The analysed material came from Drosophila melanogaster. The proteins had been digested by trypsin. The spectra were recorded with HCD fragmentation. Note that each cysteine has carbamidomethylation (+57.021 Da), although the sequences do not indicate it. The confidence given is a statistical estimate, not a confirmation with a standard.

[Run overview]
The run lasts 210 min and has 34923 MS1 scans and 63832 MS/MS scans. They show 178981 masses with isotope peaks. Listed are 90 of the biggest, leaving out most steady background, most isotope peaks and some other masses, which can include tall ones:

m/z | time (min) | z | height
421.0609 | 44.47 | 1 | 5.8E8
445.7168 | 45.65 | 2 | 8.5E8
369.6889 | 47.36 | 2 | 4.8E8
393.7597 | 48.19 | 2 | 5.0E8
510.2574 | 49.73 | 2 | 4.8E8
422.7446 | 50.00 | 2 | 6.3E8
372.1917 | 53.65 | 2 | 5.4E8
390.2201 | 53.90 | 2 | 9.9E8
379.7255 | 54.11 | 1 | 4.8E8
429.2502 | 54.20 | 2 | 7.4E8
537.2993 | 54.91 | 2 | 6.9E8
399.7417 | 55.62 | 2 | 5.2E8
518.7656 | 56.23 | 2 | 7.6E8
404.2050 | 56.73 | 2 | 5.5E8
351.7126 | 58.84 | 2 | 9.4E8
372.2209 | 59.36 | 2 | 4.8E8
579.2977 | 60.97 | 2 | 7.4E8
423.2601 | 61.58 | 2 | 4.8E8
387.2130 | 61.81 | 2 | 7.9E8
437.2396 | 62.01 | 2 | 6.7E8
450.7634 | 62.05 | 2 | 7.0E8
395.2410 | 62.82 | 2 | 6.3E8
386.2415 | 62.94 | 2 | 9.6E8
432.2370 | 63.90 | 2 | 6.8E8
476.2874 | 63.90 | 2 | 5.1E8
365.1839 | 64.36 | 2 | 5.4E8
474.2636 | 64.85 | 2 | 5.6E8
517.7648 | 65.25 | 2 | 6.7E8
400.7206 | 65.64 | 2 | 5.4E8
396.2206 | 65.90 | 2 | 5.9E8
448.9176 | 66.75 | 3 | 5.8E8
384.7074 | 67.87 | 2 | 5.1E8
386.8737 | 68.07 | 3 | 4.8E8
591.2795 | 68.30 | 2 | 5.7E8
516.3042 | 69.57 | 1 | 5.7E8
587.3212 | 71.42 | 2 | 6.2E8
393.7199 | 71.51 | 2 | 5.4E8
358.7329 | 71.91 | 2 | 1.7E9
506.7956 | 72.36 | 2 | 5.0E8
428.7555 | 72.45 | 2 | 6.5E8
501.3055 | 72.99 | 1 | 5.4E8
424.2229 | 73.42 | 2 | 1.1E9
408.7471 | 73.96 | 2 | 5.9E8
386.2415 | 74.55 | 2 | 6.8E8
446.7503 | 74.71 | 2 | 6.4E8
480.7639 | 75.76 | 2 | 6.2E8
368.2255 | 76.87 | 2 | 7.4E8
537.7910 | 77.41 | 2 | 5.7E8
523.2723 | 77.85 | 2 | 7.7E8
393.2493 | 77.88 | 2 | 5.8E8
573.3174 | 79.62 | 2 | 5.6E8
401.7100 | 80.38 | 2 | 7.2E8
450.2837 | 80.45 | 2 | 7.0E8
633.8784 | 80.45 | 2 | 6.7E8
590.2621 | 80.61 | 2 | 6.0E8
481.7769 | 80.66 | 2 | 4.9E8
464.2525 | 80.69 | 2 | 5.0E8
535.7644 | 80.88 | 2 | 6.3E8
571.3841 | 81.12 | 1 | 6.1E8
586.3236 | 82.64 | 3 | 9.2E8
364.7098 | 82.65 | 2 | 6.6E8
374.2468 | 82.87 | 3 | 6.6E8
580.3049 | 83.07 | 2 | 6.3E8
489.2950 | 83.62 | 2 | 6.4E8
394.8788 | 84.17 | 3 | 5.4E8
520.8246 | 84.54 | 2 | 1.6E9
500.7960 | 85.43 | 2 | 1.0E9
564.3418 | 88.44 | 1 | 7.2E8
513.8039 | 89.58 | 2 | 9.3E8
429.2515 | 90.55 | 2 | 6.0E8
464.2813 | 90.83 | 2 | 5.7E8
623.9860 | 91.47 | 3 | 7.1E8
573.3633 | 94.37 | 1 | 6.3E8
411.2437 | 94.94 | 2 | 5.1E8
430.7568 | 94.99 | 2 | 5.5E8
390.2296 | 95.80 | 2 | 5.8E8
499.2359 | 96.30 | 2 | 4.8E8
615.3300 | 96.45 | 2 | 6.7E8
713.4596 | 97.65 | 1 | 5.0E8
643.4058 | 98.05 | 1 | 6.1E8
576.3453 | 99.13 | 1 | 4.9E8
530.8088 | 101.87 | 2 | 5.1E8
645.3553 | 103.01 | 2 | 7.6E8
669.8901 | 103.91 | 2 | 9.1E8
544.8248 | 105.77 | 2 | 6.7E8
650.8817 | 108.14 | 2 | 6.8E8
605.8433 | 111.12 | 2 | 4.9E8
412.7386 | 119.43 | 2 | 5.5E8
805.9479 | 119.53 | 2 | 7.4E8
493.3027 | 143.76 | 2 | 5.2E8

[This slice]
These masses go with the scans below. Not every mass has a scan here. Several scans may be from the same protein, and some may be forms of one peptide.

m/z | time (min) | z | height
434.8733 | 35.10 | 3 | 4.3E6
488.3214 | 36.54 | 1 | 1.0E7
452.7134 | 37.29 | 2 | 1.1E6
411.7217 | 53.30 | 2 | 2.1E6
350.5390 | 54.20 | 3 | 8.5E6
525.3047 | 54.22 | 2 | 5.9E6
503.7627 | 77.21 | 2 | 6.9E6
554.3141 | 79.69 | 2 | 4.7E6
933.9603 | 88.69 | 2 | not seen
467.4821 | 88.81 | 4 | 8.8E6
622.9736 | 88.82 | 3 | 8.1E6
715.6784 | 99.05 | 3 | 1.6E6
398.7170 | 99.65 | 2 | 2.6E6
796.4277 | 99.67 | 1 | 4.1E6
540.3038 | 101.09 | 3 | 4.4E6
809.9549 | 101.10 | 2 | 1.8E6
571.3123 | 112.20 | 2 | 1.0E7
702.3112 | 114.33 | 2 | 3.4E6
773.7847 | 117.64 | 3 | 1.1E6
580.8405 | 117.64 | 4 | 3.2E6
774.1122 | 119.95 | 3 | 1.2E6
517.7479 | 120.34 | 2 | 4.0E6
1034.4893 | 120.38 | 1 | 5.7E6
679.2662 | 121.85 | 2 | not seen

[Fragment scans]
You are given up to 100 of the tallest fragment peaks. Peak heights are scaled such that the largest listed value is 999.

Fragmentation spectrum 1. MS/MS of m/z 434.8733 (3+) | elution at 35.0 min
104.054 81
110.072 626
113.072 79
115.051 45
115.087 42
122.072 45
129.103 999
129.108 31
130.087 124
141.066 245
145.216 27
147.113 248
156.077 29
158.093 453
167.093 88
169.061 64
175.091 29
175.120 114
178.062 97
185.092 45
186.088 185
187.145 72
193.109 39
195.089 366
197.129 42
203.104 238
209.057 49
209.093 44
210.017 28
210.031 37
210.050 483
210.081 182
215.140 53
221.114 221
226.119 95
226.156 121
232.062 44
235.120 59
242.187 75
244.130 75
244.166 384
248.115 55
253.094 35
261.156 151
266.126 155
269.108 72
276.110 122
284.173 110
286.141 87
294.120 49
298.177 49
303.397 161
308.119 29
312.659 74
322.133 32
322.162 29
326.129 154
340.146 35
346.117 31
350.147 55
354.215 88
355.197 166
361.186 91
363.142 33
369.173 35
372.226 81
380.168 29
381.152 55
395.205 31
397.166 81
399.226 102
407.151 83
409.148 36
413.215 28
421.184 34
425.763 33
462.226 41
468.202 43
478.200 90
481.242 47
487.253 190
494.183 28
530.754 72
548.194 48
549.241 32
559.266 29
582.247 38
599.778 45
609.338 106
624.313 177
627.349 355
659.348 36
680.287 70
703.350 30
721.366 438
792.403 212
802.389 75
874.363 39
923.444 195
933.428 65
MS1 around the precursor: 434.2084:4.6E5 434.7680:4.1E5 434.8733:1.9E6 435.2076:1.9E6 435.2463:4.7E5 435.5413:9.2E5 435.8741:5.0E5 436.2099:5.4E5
Explained peaks: 104.05 [immonium M], 110.07 [immonium H], 129.10 [y1-H2O], 130.09 [y1-NH3], 147.11 [y1], 158.09 [a2], 169.06 [b2-NH3], 186.09 [b2], 226.16 [y2-H2O], 244.13 [y4++], 244.17 [y2], 266.13 [internal AGH], 312.66 [y5++], 326.13 [internal GHM], 340.15 [internal HMA], 350.15 [internal PHD], 354.22 [y3-H2O], 355.20 [y3-NH3], 361.19 [y6++], 363.14 [b4-NH3], 372.23 [y3], 380.17 [b4], 381.15 [internal HDQ], 397.17 [internal AGHM], 421.18 [internal APHD], 462.23 [y8++], 487.25 [y4], 494.18 [b5-NH3], 530.75 [y9++], 559.27 [y10++], 582.25 [b6], 624.31 [y5], 703.35 [y6-H2O], 721.37 [y6], 792.40 [y7], 923.44 [y8]
Best candidate: NAGHMAPHDQPK 0.99

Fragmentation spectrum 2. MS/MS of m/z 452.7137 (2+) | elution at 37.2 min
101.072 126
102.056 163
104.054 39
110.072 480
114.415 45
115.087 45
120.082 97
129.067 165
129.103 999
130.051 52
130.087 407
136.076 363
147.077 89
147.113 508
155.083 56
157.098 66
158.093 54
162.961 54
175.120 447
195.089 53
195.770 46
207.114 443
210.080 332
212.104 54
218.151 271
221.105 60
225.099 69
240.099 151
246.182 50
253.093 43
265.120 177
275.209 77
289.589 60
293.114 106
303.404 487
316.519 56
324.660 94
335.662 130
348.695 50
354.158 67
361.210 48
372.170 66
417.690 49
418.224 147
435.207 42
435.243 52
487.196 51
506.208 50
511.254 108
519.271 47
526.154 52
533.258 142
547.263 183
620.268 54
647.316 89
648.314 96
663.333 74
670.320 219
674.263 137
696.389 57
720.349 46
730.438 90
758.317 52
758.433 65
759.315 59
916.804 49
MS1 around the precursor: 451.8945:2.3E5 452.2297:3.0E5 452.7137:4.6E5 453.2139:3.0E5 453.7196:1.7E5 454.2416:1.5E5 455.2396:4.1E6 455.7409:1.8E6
Explained peaks: 102.06 [immonium E], 110.07 [immonium H], 120.08 [immonium F], 129.10 [y1-H2O], 130.09 [y1-NH3], 147.11 [y1], 207.11 [a2], 218.15 [y2], 335.66 [y6++], 354.16 [b3-H2O], 372.17 [b3], 418.22 [y4], 487.20 [b4], 533.26 [y5], 670.32 [y6], 758.32 [b7]
Best candidate: SFHDAEAK 0.98

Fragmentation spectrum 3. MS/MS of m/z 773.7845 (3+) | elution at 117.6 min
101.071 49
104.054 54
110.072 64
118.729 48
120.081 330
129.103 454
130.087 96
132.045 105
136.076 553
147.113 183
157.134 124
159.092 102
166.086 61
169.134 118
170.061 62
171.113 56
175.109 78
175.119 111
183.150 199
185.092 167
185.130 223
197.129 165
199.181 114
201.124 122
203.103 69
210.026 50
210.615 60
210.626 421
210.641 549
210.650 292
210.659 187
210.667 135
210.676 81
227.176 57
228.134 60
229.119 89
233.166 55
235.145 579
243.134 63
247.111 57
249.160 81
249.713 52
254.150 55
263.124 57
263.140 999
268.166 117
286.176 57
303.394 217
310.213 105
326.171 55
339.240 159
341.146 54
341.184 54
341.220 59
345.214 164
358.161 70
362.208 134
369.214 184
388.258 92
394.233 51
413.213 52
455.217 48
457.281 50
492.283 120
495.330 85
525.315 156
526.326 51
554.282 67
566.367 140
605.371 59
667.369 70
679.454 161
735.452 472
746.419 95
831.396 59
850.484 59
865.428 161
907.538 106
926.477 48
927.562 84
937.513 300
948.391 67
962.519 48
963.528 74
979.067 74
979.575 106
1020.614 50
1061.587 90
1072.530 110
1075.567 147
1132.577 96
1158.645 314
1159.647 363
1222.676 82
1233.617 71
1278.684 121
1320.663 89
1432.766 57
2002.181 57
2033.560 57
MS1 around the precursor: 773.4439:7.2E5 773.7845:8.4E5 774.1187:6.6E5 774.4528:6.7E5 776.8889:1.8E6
Explained peaks: 101.07 [immonium Q], 110.07 [immonium H], 129.10 [y1-H2O], 130.09 [y1-NH3], 136.08 [immonium Y], 147.11 [y1], 228.13 [internal GVA], 235.15 [a2], 263.14 [b2], 310.21 [internal VPL], 326.17 [internal DPL], 339.24 [internal PLK], 341.22 [internal GVAI], 362.21 [b3], 388.26 [y3], 495.33 [internal PLKGV], 525.32 [y4], 566.37 [internal PLKGVA], 735.45 [y6], 850.48 [y7], 927.56 [b9], 937.51 [y8], 979.07 [y19++], 979.58 [y19++ isotope], 1278.68 [y12]
Best candidate: VYVPLKGVAIGNGLSDPLHQLK at M+1 0.90

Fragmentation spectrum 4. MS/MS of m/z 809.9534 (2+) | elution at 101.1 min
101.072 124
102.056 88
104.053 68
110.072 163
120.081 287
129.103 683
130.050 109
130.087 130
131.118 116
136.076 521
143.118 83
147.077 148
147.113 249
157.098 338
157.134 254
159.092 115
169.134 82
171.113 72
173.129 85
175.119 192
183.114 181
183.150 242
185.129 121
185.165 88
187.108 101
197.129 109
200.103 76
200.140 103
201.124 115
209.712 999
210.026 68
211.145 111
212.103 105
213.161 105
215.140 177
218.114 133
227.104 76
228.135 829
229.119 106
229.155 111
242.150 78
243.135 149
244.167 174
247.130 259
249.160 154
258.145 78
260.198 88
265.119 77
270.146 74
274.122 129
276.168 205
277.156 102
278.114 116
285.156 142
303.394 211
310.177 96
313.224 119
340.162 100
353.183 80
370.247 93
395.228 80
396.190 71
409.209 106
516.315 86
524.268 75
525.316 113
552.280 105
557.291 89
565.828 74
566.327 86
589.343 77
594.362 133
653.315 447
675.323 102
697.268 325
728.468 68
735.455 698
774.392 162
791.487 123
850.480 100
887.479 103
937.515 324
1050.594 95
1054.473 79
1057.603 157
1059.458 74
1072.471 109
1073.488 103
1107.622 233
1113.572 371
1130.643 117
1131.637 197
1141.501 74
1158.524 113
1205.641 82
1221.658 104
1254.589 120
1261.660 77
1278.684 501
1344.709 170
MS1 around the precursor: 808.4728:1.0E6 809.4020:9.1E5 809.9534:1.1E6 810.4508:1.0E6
Explained peaks: 101.07 [immonium Q], 110.07 [immonium H], 129.10 [a2], 130.09 [y1-NH3], 147.11 [y1], 157.10 [b2], 200.14 [a3], 228.14 [b3], 242.15 [internal AIG], 258.15 [internal GLS], 260.20 [y2], 285.16 [internal IGN], 370.25 [y3-H2O], 525.32 [y4], 552.28 [b7-NH3], 735.46 [y6], 850.48 [y7], 937.52 [y8], 1050.59 [y9], 1107.62 [y10], 1221.66 [y11], 1261.66 [y12-NH3], 1278.68 [y12]
Best candidate: GVAIGNGLSDPLHQLK 0.99

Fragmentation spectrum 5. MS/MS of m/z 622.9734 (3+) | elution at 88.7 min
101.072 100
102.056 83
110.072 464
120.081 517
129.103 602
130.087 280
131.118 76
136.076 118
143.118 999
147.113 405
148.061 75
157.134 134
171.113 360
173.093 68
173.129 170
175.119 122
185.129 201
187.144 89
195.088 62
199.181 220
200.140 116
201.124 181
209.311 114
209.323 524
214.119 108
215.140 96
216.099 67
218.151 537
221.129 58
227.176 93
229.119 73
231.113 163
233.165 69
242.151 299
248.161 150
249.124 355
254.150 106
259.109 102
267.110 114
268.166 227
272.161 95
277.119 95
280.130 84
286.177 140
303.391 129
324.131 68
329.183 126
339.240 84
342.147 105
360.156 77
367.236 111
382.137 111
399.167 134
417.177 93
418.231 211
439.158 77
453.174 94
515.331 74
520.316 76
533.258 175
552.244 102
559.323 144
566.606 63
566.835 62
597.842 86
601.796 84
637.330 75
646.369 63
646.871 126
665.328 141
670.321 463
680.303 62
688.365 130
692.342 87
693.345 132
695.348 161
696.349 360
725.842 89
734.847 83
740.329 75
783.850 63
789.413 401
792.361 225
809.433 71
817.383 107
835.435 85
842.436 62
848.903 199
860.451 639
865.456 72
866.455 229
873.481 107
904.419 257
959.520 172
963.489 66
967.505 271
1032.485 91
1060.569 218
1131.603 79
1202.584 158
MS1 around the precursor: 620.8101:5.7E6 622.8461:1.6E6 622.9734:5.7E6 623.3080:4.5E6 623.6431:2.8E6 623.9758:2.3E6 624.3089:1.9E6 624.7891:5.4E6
Compared with scan 2, this peptide measures about 962.49 Da heavier. The peaks in common include that scan's y1, y2, y4, y5 and y6.
Explained peaks: 101.07 [immonium Q], 102.06 [immonium E], 110.07 [immonium H], 120.08 [immonium F], 129.10 [y1-H2O], 130.09 [y1-NH3], 143.12 [a2], 147.11 [y1], 171.11 [b2], 200.14 [y2-H2O], 201.12 [y2-NH3], 218.15 [y2], 324.13 [internal EHG], 329.18 [y3-H2O], 382.14 [internal DEH], 418.23 [y4], 439.16 [internal DEHG], 453.17 [internal HDAE], 533.26 [y5], 601.80 [y11++], 637.33 [a6], 665.33 [b6], 670.32 [y6], 725.84 [y13-H2O++], 734.85 [y13++], 783.85 [y14-NH3++], 792.36 [y14++], 817.38 [y7], 835.44 [b8], 848.90 [y15++], 904.42 [y8], 963.49 [b9], 1032.49 [y9], 1202.58 [y11]
Best candidate: GLIDEHGLQSFHDAEAK 0.99

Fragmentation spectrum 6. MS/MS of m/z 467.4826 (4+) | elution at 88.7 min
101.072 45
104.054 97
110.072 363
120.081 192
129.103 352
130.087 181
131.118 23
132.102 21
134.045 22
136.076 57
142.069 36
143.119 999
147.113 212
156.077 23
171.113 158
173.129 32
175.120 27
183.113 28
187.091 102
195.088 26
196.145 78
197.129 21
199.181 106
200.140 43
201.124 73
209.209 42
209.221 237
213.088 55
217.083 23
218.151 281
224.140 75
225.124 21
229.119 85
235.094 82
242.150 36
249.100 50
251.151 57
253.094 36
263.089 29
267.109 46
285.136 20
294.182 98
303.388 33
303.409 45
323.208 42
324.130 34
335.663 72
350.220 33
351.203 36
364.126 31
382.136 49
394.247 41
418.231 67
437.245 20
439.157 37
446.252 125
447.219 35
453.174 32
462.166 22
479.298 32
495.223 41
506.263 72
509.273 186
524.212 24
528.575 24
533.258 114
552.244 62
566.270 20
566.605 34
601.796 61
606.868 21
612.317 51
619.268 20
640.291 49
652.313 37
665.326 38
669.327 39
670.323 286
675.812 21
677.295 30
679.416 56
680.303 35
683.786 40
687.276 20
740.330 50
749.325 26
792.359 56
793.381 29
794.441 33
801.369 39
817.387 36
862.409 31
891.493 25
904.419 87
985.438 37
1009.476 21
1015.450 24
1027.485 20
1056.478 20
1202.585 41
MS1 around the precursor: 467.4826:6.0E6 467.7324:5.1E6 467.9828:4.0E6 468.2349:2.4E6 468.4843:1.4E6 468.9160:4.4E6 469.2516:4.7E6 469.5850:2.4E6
The same neutral mass as scan 5, in a different charge state and at about the same time. The peaks in common include scan 5's y4, y5, y6, y7, y8, y11, y11++ and y14++.
Explained peaks: 101.07 [immonium Q], 110.07 [immonium H], 120.08 [immonium F], 129.10 [y1-H2O], 130.09 [y1-NH3], 143.12 [a2], 147.11 [y1], 171.11 [b2], 195.09 [internal HG], 200.14 [y2-H2O], 201.12 [y2-NH3], 218.15 [y2], 229.12 [internal ID], 242.15 [internal LQ], 249.10 [internal EH-H2O], 253.09 [internal HD], 267.11 [internal EH], 285.14 [internal FH], 324.13 [internal EHG], 335.66 [y6++], 364.13 [internal DEH-H2O], 382.14 [internal DEH], 418.23 [y4], 439.16 [internal DEHG], 447.22 [y12+++], 453.17 [internal HDAE], 495.22 [internal IDEH], 528.58 [y14+++], 533.26 [y5], 566.27 [y15+++], 566.61 [y15+++ isotope], 601.80 [y11++], 652.31 [y6-H2O], 665.33 [b6], 670.32 [y6], 792.36 [y14++], 817.39 [y7], 904.42 [y8], 1015.45 [y9-NH3], 1202.59 [y11]
Best candidate: GLIDEHGLQSFHDAEAK 0.99

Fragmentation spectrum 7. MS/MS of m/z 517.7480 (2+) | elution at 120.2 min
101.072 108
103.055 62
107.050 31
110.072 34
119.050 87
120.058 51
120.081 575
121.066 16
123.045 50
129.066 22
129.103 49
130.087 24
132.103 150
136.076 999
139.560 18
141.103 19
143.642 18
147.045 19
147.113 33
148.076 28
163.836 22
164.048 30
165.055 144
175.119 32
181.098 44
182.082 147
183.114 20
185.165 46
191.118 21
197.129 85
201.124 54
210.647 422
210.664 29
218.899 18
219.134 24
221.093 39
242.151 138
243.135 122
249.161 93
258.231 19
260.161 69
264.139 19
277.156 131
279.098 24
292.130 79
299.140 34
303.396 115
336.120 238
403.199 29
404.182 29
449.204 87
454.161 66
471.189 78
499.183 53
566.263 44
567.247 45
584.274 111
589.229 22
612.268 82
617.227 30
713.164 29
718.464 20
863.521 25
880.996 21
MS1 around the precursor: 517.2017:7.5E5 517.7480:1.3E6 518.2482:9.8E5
Explained peaks: 101.07 [immonium Q], 132.10 [y1], 136.08 [immonium Y], 221.09 [b2], 242.15 [y2-H2O], 243.14 [y2-NH3], 260.16 [y2], 336.12 [b3], 449.20 [internal GDYL], 471.19 [a4], 499.18 [b4], 584.27 [a5], 612.27 [b5]
Best candidate: YGDYLYQL 0.99

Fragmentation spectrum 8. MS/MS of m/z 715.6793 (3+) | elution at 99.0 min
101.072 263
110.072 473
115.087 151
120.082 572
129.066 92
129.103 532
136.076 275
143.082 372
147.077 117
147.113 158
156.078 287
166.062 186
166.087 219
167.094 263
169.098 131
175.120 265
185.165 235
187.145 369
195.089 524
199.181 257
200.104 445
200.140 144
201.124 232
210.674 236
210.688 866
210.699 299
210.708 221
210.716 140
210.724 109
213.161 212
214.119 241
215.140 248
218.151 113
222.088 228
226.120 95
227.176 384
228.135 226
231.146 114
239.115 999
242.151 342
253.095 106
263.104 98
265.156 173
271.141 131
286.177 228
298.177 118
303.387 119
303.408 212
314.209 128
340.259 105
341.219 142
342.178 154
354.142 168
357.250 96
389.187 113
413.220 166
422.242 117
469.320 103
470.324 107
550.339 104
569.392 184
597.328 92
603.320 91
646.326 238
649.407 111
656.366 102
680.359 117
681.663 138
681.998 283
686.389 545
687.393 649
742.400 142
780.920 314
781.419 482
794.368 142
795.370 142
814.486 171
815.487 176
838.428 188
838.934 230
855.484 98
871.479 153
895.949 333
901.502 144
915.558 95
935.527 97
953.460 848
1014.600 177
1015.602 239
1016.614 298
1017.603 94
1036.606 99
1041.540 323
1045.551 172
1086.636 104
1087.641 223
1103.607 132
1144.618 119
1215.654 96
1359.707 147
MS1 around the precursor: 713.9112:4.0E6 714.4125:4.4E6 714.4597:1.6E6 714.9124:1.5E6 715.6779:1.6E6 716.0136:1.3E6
Explained peaks: 101.07 [immonium Q], 110.07 [immonium H], 120.08 [immonium F], 175.12 [y1], 239.12 [b2], 354.14 [b3], 603.32 [y11++], 681.66 [y19+++], 682.00 [y19+++ isotope], 742.40 [y7-NH3], 780.92 [y15++], 781.42 [y15++ isotope], 838.43 [y16++], 838.93 [y16++ isotope], 855.48 [y8-NH3], 895.95 [y17++], 953.46 [y18++]
Best candidate: THDDDGANLGEFLQAGATRR at M+1 0.90

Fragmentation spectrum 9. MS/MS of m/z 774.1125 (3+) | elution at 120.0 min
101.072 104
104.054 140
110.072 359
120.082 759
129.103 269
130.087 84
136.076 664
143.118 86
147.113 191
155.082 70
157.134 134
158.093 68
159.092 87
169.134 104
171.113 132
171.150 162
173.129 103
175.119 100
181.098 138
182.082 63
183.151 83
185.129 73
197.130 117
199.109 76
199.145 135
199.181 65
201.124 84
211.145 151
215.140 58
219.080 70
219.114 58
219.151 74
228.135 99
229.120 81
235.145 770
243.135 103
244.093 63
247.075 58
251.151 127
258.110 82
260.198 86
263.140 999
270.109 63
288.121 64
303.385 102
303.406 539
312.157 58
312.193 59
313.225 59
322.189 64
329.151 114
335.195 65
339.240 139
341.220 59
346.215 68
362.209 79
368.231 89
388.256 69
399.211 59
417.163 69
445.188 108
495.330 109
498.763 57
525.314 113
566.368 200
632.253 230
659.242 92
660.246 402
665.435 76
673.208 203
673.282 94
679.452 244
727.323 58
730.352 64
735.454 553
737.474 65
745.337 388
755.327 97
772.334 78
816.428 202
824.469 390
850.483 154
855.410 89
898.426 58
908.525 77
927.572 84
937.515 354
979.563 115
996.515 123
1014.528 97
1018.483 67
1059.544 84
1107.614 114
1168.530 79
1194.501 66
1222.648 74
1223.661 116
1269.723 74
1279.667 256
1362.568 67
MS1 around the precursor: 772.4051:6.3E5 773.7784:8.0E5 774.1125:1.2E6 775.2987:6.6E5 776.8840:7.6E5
Explained peaks: 101.07 [immonium Q], 110.07 [immonium H], 129.10 [y1-H2O], 130.09 [y1-NH3], 136.08 [immonium Y], 147.11 [y1], 228.14 [internal GVA], 235.15 [a2], 260.20 [y2], 263.14 [b2], 339.24 [internal PLK], 341.22 [internal GVAI], 362.21 [b3], 368.23 [y6++], 388.26 [y3], 495.33 [internal PLKGV], 525.31 [y4], 566.37 [internal PLKGVA], 735.45 [y6], 850.48 [y7], 927.57 [b9], 937.52 [y8], 979.56 [y19++], 1107.61 [y10], 1222.65 [y11], 1223.66 [y11 isotope], 1269.72 [b13], 1279.67 [y12]
Best candidate: VYVPLKGVAIGN(+0.98)GLSDPLHQLK at M+1 0.90

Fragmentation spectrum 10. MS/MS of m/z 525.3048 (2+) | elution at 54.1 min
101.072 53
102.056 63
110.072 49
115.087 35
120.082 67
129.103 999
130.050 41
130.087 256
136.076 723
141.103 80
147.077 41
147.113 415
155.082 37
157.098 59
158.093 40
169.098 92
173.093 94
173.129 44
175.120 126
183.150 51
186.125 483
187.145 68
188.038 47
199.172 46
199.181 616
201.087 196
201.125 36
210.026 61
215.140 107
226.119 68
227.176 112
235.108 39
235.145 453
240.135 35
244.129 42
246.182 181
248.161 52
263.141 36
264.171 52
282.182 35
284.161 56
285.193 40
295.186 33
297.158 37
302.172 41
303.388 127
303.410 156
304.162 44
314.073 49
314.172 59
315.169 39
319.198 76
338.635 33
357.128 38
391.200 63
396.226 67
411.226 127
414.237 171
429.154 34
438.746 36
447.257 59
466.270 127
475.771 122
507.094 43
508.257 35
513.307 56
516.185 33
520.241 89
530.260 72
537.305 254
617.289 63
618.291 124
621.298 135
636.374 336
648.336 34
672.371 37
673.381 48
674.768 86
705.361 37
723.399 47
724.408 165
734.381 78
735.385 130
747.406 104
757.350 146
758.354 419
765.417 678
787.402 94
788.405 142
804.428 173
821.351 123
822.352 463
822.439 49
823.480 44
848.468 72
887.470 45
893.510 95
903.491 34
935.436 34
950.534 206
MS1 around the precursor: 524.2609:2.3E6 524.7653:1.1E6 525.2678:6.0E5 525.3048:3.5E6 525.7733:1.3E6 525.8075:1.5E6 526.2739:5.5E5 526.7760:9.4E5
Explained peaks: 102.06 [immonium E], 129.10 [a2], 130.09 [y1-NH3], 136.08 [immonium Y], 147.11 [y1], 157.10 [b2], 186.13 [internal GK], 235.15 [internal YV-CO], 246.18 [y2], 263.14 [internal YV], 284.16 [b6-NH3++], 285.19 [b3], 297.16 [internal GKE-H2O], 315.17 [internal GKE], 391.20 [internal VAGY], 396.23 [b4-H2O], 414.24 [b4], 438.75 [y8-NH3++], 447.26 [y8++], 466.27 [y4], 475.77 [y9++], 513.31 [b5], 537.31 [y5], 636.37 [y6], 747.41 [y7-H2O], 765.42 [y7], 787.40 [b8-NH3], 804.43 [b8], 893.51 [y8], 903.49 [b9], 950.53 [y9]
Best candidate: VGKEVAGYVK 0.99

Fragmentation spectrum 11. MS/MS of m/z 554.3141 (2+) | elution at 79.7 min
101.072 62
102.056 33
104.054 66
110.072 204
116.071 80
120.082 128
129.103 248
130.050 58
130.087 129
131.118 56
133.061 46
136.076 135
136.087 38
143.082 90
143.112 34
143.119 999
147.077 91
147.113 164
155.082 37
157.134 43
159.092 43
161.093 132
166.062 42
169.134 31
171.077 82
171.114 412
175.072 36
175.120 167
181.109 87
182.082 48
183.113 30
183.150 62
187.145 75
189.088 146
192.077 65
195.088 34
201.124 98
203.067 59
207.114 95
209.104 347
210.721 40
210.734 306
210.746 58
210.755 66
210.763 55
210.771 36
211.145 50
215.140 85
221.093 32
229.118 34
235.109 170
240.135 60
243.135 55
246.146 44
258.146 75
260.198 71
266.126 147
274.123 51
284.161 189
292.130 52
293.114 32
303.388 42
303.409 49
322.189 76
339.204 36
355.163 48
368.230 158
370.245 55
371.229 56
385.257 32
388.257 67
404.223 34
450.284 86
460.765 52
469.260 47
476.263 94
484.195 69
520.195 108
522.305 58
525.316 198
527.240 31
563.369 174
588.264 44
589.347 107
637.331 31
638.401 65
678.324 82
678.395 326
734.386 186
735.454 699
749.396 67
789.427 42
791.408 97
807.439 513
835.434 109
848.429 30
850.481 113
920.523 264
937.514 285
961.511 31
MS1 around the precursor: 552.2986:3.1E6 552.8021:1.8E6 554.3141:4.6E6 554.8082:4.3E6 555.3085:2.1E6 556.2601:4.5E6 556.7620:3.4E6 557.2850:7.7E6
Relative to scan 4, this peptide measures about 511.28 Da lighter. Recurring here: scan 4's y1, y2, y4, y6, y7 and y8.
Explained peaks: 101.07 [immonium Q], 110.07 [immonium H], 129.10 [y1-H2O], 130.09 [y1-NH3], 143.12 [a2], 147.11 [y1], 171.11 [b2], 240.14 [b3-H2O], 258.15 [b3], 260.20 [y2], 355.16 [b4-H2O], 368.23 [y6++], 370.25 [y3-H2O], 371.23 [y3-NH3], 388.26 [y3], 469.26 [y8++], 476.26 [internal PLHQ], 525.32 [y4], 589.35 [internal PLHQL], 638.40 [y5], 735.45 [y6], 848.43 [b8], 850.48 [y7], 937.51 [y8], 961.51 [b9]
Best candidate: GLSDPLHQLK 0.99

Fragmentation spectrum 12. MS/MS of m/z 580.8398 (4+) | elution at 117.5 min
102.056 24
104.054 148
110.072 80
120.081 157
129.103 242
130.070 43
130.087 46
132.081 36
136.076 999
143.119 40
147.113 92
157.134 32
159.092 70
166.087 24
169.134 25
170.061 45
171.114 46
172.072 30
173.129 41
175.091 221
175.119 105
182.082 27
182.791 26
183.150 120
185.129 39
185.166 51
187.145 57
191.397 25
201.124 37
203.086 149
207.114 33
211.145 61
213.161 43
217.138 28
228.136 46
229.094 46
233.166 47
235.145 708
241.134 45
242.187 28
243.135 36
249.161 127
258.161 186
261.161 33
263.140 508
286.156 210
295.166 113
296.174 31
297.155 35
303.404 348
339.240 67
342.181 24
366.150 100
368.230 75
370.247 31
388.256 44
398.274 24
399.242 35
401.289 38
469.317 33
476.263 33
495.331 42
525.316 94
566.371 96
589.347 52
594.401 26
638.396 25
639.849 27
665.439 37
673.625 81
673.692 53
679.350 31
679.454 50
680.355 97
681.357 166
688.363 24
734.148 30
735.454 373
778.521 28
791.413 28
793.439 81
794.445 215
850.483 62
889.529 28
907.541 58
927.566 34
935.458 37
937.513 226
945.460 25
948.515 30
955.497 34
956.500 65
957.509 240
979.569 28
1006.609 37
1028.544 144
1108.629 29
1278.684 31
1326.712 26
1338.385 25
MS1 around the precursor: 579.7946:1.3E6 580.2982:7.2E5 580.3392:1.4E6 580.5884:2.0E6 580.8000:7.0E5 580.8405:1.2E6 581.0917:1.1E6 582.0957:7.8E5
Explained peaks: 110.07 [immonium H], 129.10 [y1-H2O], 130.09 [y1-NH3], 136.08 [immonium Y], 147.11 [y1], 228.14 [internal GVA], 229.09 [internal GNG], 235.15 [a2], 242.19 [y2-H2O], 263.14 [b2], 339.24 [internal PLK], 342.18 [internal IGNG], 368.23 [y6++], 370.25 [y3-H2O], 388.26 [y3], 476.26 [internal PLHQ], 495.33 [internal PLKGV], 525.32 [y4], 566.37 [internal PLKGVA], 589.35 [internal PLHQL], 638.40 [y5], 639.85 [y12++], 735.45 [y6], 850.48 [y7], 927.57 [b9], 937.51 [y8], 1278.68 [y12]
Best candidate: VYVPLKGVAIGNGLSDPLHQLK at M+2 0.90

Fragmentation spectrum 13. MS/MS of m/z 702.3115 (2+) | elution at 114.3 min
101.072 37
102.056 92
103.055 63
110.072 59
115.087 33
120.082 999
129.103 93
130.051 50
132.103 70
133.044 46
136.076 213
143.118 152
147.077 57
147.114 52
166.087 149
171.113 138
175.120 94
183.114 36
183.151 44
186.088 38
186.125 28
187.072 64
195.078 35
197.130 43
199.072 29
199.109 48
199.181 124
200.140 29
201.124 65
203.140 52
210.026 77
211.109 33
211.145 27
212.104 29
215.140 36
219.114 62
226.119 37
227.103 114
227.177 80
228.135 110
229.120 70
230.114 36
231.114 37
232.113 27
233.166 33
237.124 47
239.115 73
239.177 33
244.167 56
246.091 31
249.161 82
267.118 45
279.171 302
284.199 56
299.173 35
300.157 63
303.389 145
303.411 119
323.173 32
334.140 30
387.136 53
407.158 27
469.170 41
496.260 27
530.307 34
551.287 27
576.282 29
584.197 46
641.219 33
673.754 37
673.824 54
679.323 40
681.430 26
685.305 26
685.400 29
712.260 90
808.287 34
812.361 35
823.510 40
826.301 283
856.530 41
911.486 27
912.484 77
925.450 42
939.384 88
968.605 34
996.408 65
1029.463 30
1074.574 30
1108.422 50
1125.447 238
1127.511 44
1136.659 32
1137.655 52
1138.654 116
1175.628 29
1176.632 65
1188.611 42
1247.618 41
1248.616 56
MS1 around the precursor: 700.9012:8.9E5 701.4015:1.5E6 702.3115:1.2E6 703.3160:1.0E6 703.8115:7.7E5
Explained peaks: 102.06 [immonium E], 110.07 [immonium H], 120.08 [immonium F], 132.10 [y1], 239.12 [b2], 279.17 [y2], 299.17 [internal ANL], 300.16 [internal LGE], 334.14 [internal GEF], 469.17 [b4], 584.20 [b5], 641.22 [b6], 712.26 [b7], 808.29 [b8-H2O], 826.30 [b8], 939.38 [b9], 996.41 [b10], 1108.42 [b11-NH3], 1125.45 [b11]
Best candidate: THDDDGANLGEFL 0.99

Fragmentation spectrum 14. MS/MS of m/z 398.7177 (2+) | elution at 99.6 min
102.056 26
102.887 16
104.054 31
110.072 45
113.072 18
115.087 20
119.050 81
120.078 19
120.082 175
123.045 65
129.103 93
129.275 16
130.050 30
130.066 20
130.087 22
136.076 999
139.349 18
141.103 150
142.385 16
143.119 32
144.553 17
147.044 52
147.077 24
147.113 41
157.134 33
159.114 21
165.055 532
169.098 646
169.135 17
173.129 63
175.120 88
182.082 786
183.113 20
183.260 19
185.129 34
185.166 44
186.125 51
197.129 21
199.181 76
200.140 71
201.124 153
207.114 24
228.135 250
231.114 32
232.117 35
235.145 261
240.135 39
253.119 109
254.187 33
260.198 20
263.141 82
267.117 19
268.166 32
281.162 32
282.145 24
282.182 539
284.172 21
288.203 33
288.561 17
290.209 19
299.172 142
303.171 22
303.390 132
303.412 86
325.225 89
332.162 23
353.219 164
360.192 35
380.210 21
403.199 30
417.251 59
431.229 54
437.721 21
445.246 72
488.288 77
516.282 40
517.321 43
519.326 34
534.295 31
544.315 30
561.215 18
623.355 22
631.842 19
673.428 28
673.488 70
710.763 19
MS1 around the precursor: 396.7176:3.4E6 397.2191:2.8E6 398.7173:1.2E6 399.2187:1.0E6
Explained peaks: 136.08 [immonium Y], 182.08 [y1], 235.15 [a2], 253.12 [y2], 263.14 [b2], 268.17 [internal VPA], 282.18 [internal PAL], 353.22 [internal PALA], 360.19 [b3], 431.23 [b4], 534.30 [y5], 544.32 [b5]
Best candidate: YVPALAY 0.90

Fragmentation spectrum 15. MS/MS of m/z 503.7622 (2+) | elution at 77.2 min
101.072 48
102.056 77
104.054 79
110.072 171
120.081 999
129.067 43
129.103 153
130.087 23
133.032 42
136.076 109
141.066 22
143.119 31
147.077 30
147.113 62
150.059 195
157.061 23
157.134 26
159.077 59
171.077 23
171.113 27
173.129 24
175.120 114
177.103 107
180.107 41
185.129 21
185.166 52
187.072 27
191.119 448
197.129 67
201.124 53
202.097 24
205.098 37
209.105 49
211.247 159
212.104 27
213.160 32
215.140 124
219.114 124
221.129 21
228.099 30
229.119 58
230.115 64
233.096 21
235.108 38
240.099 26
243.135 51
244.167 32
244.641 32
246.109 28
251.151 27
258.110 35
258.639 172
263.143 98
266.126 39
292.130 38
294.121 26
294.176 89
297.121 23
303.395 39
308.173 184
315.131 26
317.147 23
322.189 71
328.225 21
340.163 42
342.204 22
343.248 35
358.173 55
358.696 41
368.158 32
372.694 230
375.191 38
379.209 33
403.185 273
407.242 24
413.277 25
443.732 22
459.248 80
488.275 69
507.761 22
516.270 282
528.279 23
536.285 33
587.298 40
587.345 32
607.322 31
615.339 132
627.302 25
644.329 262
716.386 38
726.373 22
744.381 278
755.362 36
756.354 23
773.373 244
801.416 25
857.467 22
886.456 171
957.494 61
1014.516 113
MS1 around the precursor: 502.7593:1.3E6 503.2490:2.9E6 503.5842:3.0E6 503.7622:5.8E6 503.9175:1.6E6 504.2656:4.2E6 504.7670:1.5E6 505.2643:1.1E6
Explained peaks: 102.06 [immonium E], 104.05 [immonium M], 110.07 [immonium H], 150.06 [y1], 202.10 [b4++], 209.11 [b2], 258.64 [b5++], 263.14 [y2], 266.13 [b3], 308.17 [b6++], 342.20 [internal LVE], 372.69 [b7++], 375.19 [a4], 379.21 [internal AGHL], 403.19 [b4], 407.24 [internal GHLV], 488.28 [a5], 516.27 [b5], 587.35 [a6], 615.34 [b6], 716.39 [a7], 726.37 [b7-H2O], 744.38 [b7], 857.47 [b8]
Best candidate: HAGHLVEIM 0.99

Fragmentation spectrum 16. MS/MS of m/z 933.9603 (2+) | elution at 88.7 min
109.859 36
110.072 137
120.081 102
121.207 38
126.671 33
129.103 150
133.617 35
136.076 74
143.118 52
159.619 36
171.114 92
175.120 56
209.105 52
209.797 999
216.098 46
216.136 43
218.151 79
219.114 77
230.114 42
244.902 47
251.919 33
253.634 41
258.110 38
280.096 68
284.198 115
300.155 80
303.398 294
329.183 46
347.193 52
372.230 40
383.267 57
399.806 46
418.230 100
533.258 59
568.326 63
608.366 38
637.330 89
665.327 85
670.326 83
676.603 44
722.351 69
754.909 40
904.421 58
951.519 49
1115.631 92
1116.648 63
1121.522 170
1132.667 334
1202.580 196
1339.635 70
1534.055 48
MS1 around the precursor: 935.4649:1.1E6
Same neutral mass as scan 6, at another charge and at about the same time. Recurring here: that scan's b2, b6, y2, y4, y5, y6, y8 and y11.
Explained peaks: 110.07 [immonium H], 120.08 [immonium F], 129.10 [y1-H2O], 143.12 [a2], 171.11 [b2], 218.15 [y2], 284.20 [b3], 329.18 [y3-H2O], 347.19 [y3], 418.23 [y4], 533.26 [y5], 637.33 [a6], 665.33 [b6], 670.33 [y6], 722.35 [b7], 904.42 [y8], 1202.58 [y11], 1339.64 [y12]
Best candidate: GLIDEHGLQSFHDAEAK 0.99

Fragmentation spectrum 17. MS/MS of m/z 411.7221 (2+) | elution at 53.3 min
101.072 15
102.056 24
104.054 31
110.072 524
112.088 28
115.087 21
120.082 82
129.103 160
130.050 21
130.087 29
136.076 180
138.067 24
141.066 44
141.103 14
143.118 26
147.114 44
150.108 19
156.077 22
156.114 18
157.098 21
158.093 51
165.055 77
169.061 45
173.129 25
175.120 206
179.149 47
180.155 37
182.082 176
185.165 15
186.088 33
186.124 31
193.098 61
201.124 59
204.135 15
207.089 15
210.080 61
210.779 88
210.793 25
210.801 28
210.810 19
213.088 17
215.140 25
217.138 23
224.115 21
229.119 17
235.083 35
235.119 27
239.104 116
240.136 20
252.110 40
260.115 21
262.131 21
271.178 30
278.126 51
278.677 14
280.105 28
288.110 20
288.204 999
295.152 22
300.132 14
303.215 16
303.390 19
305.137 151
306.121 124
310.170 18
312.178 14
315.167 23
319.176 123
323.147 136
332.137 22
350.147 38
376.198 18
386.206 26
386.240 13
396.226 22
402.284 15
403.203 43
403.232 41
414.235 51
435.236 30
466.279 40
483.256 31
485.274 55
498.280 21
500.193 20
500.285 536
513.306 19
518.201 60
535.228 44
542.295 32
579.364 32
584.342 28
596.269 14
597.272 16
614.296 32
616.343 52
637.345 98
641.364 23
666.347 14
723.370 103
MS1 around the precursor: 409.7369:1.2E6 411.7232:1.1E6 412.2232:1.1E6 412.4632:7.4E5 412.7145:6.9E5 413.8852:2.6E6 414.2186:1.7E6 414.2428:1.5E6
Against scan 10, this peptide measures about 227.17 Da lighter. Recurring here: that scan's b2, b4 and b5. Shifted by that mass: that scan's y4 to 239.10 (y2 here), y8 to 666.35 (y6 here), y9 to 723.37 (y7 here).
Explained peaks: 102.06 [immonium E], 129.10 [a2], 136.08 [immonium Y], 157.10 [b2], 182.08 [y1], 239.10 [y2], 312.18 [b7-H2O++], 386.24 [a4], 396.23 [b4-H2O], 414.24 [b4], 513.31 [b5], 584.34 [b6], 641.36 [b7], 666.35 [y6], 723.37 [y7]
Best candidate: VGKEVAGY 0.80

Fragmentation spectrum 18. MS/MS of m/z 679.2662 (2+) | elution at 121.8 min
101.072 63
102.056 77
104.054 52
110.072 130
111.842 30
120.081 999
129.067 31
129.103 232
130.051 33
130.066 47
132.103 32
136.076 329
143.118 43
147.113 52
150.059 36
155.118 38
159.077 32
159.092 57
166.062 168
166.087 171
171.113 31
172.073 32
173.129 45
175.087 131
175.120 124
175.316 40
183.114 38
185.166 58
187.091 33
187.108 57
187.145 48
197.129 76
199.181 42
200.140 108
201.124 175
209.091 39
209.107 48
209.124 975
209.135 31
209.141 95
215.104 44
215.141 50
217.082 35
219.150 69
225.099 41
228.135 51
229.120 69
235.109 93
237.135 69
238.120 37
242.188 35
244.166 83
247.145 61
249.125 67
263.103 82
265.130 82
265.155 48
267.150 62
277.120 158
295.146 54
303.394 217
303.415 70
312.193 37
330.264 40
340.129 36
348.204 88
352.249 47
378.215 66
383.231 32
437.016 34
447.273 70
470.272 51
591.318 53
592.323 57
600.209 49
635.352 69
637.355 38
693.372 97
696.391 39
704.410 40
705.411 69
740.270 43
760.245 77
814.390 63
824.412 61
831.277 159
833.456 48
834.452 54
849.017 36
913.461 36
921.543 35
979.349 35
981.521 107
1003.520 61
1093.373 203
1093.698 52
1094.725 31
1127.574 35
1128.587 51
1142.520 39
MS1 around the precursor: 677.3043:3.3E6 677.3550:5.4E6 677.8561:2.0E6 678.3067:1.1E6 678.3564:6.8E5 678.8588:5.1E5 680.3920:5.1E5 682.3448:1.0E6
Explained peaks: 102.06 [immonium E], 104.05 [immonium M], 110.07 [immonium H], 120.08 [immonium F], 166.09 [y1], 225.10 [b2], 247.15 [y2-H2O], 265.16 [y2], 340.13 [b3], 600.21 [b5], 760.25 [b6], 831.28 [b7], 1093.37 [b9]
Best candidate: SHDMECAFDVF 0.85

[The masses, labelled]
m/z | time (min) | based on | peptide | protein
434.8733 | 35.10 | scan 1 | NAGHMAPHDQPK | Carboxypeptidase (Q9VDT5)
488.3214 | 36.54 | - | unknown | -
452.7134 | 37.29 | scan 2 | SFHDAEAK | Carboxypeptidase (Q9VDT5)
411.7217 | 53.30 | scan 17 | VGKEVAGY (uncertain) | Carboxypeptidase (Q9VDT5), if the peptide is right
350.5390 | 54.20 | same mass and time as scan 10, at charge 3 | VGKEVAGYVK | Carboxypeptidase (Q9VDT5)
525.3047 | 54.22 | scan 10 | VGKEVAGYVK | Carboxypeptidase (Q9VDT5)
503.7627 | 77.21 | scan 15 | HAGHLVEIM | Carboxypeptidase (Q9VDT5)
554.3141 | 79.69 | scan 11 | GLSDPLHQLK | Carboxypeptidase (Q9VDT5)
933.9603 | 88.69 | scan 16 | GLIDEHGLQSFHDAEAK | Carboxypeptidase (Q9VDT5)
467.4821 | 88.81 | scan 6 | GLIDEHGLQSFHDAEAK | Carboxypeptidase (Q9VDT5)
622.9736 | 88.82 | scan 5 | GLIDEHGLQSFHDAEAK | Carboxypeptidase (Q9VDT5)
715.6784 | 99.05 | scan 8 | THDDDGANLGEFLQAGATRR at M+1 | Carboxypeptidase (Q9VDT5)
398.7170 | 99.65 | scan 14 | YVPALAY | Carboxypeptidase (Q9VDT5)
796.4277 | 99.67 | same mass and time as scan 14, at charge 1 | YVPALAY | Carboxypeptidase (Q9VDT5)
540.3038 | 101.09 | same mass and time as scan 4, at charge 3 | GVAIGNGLSDPLHQLK | Carboxypeptidase (Q9VDT5)
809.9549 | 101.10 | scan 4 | GVAIGNGLSDPLHQLK | Carboxypeptidase (Q9VDT5)
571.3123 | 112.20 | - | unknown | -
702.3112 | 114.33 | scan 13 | THDDDGANLGEFL | Carboxypeptidase (Q9VDT5)
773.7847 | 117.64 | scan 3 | VYVPLKGVAIGNGLSDPLHQLK at M+1 | Carboxypeptidase (Q9VDT5)
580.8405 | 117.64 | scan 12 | VYVPLKGVAIGNGLSDPLHQLK at M+2 | Carboxypeptidase (Q9VDT5)
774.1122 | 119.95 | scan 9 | VYVPLKGVAIGN(+0.98)GLSDPLHQLK at M+1 | Carboxypeptidase (Q9VDT5)
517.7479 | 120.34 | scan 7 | YGDYLYQL | Carboxypeptidase (Q9VDT5)
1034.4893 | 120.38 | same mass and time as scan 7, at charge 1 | YGDYLYQL | Carboxypeptidase (Q9VDT5)
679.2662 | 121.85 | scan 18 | SHDMECAFDVF | Carboxypeptidase (Q9VDT5)

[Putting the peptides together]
- Scans 1, 2, 3, 4, 5, 6, 7, 8, 9, 10, 11, 12, 13, 14, 15, 16 and 18: 13 peptides of Carboxypeptidase (anon-WO02059370.13, Q9VDT5). These scans cover residues 222-228, 241-287, 294-304, 333-352, 436-454 and 457-468 of its 482 residues. Scan 17 may belong here too.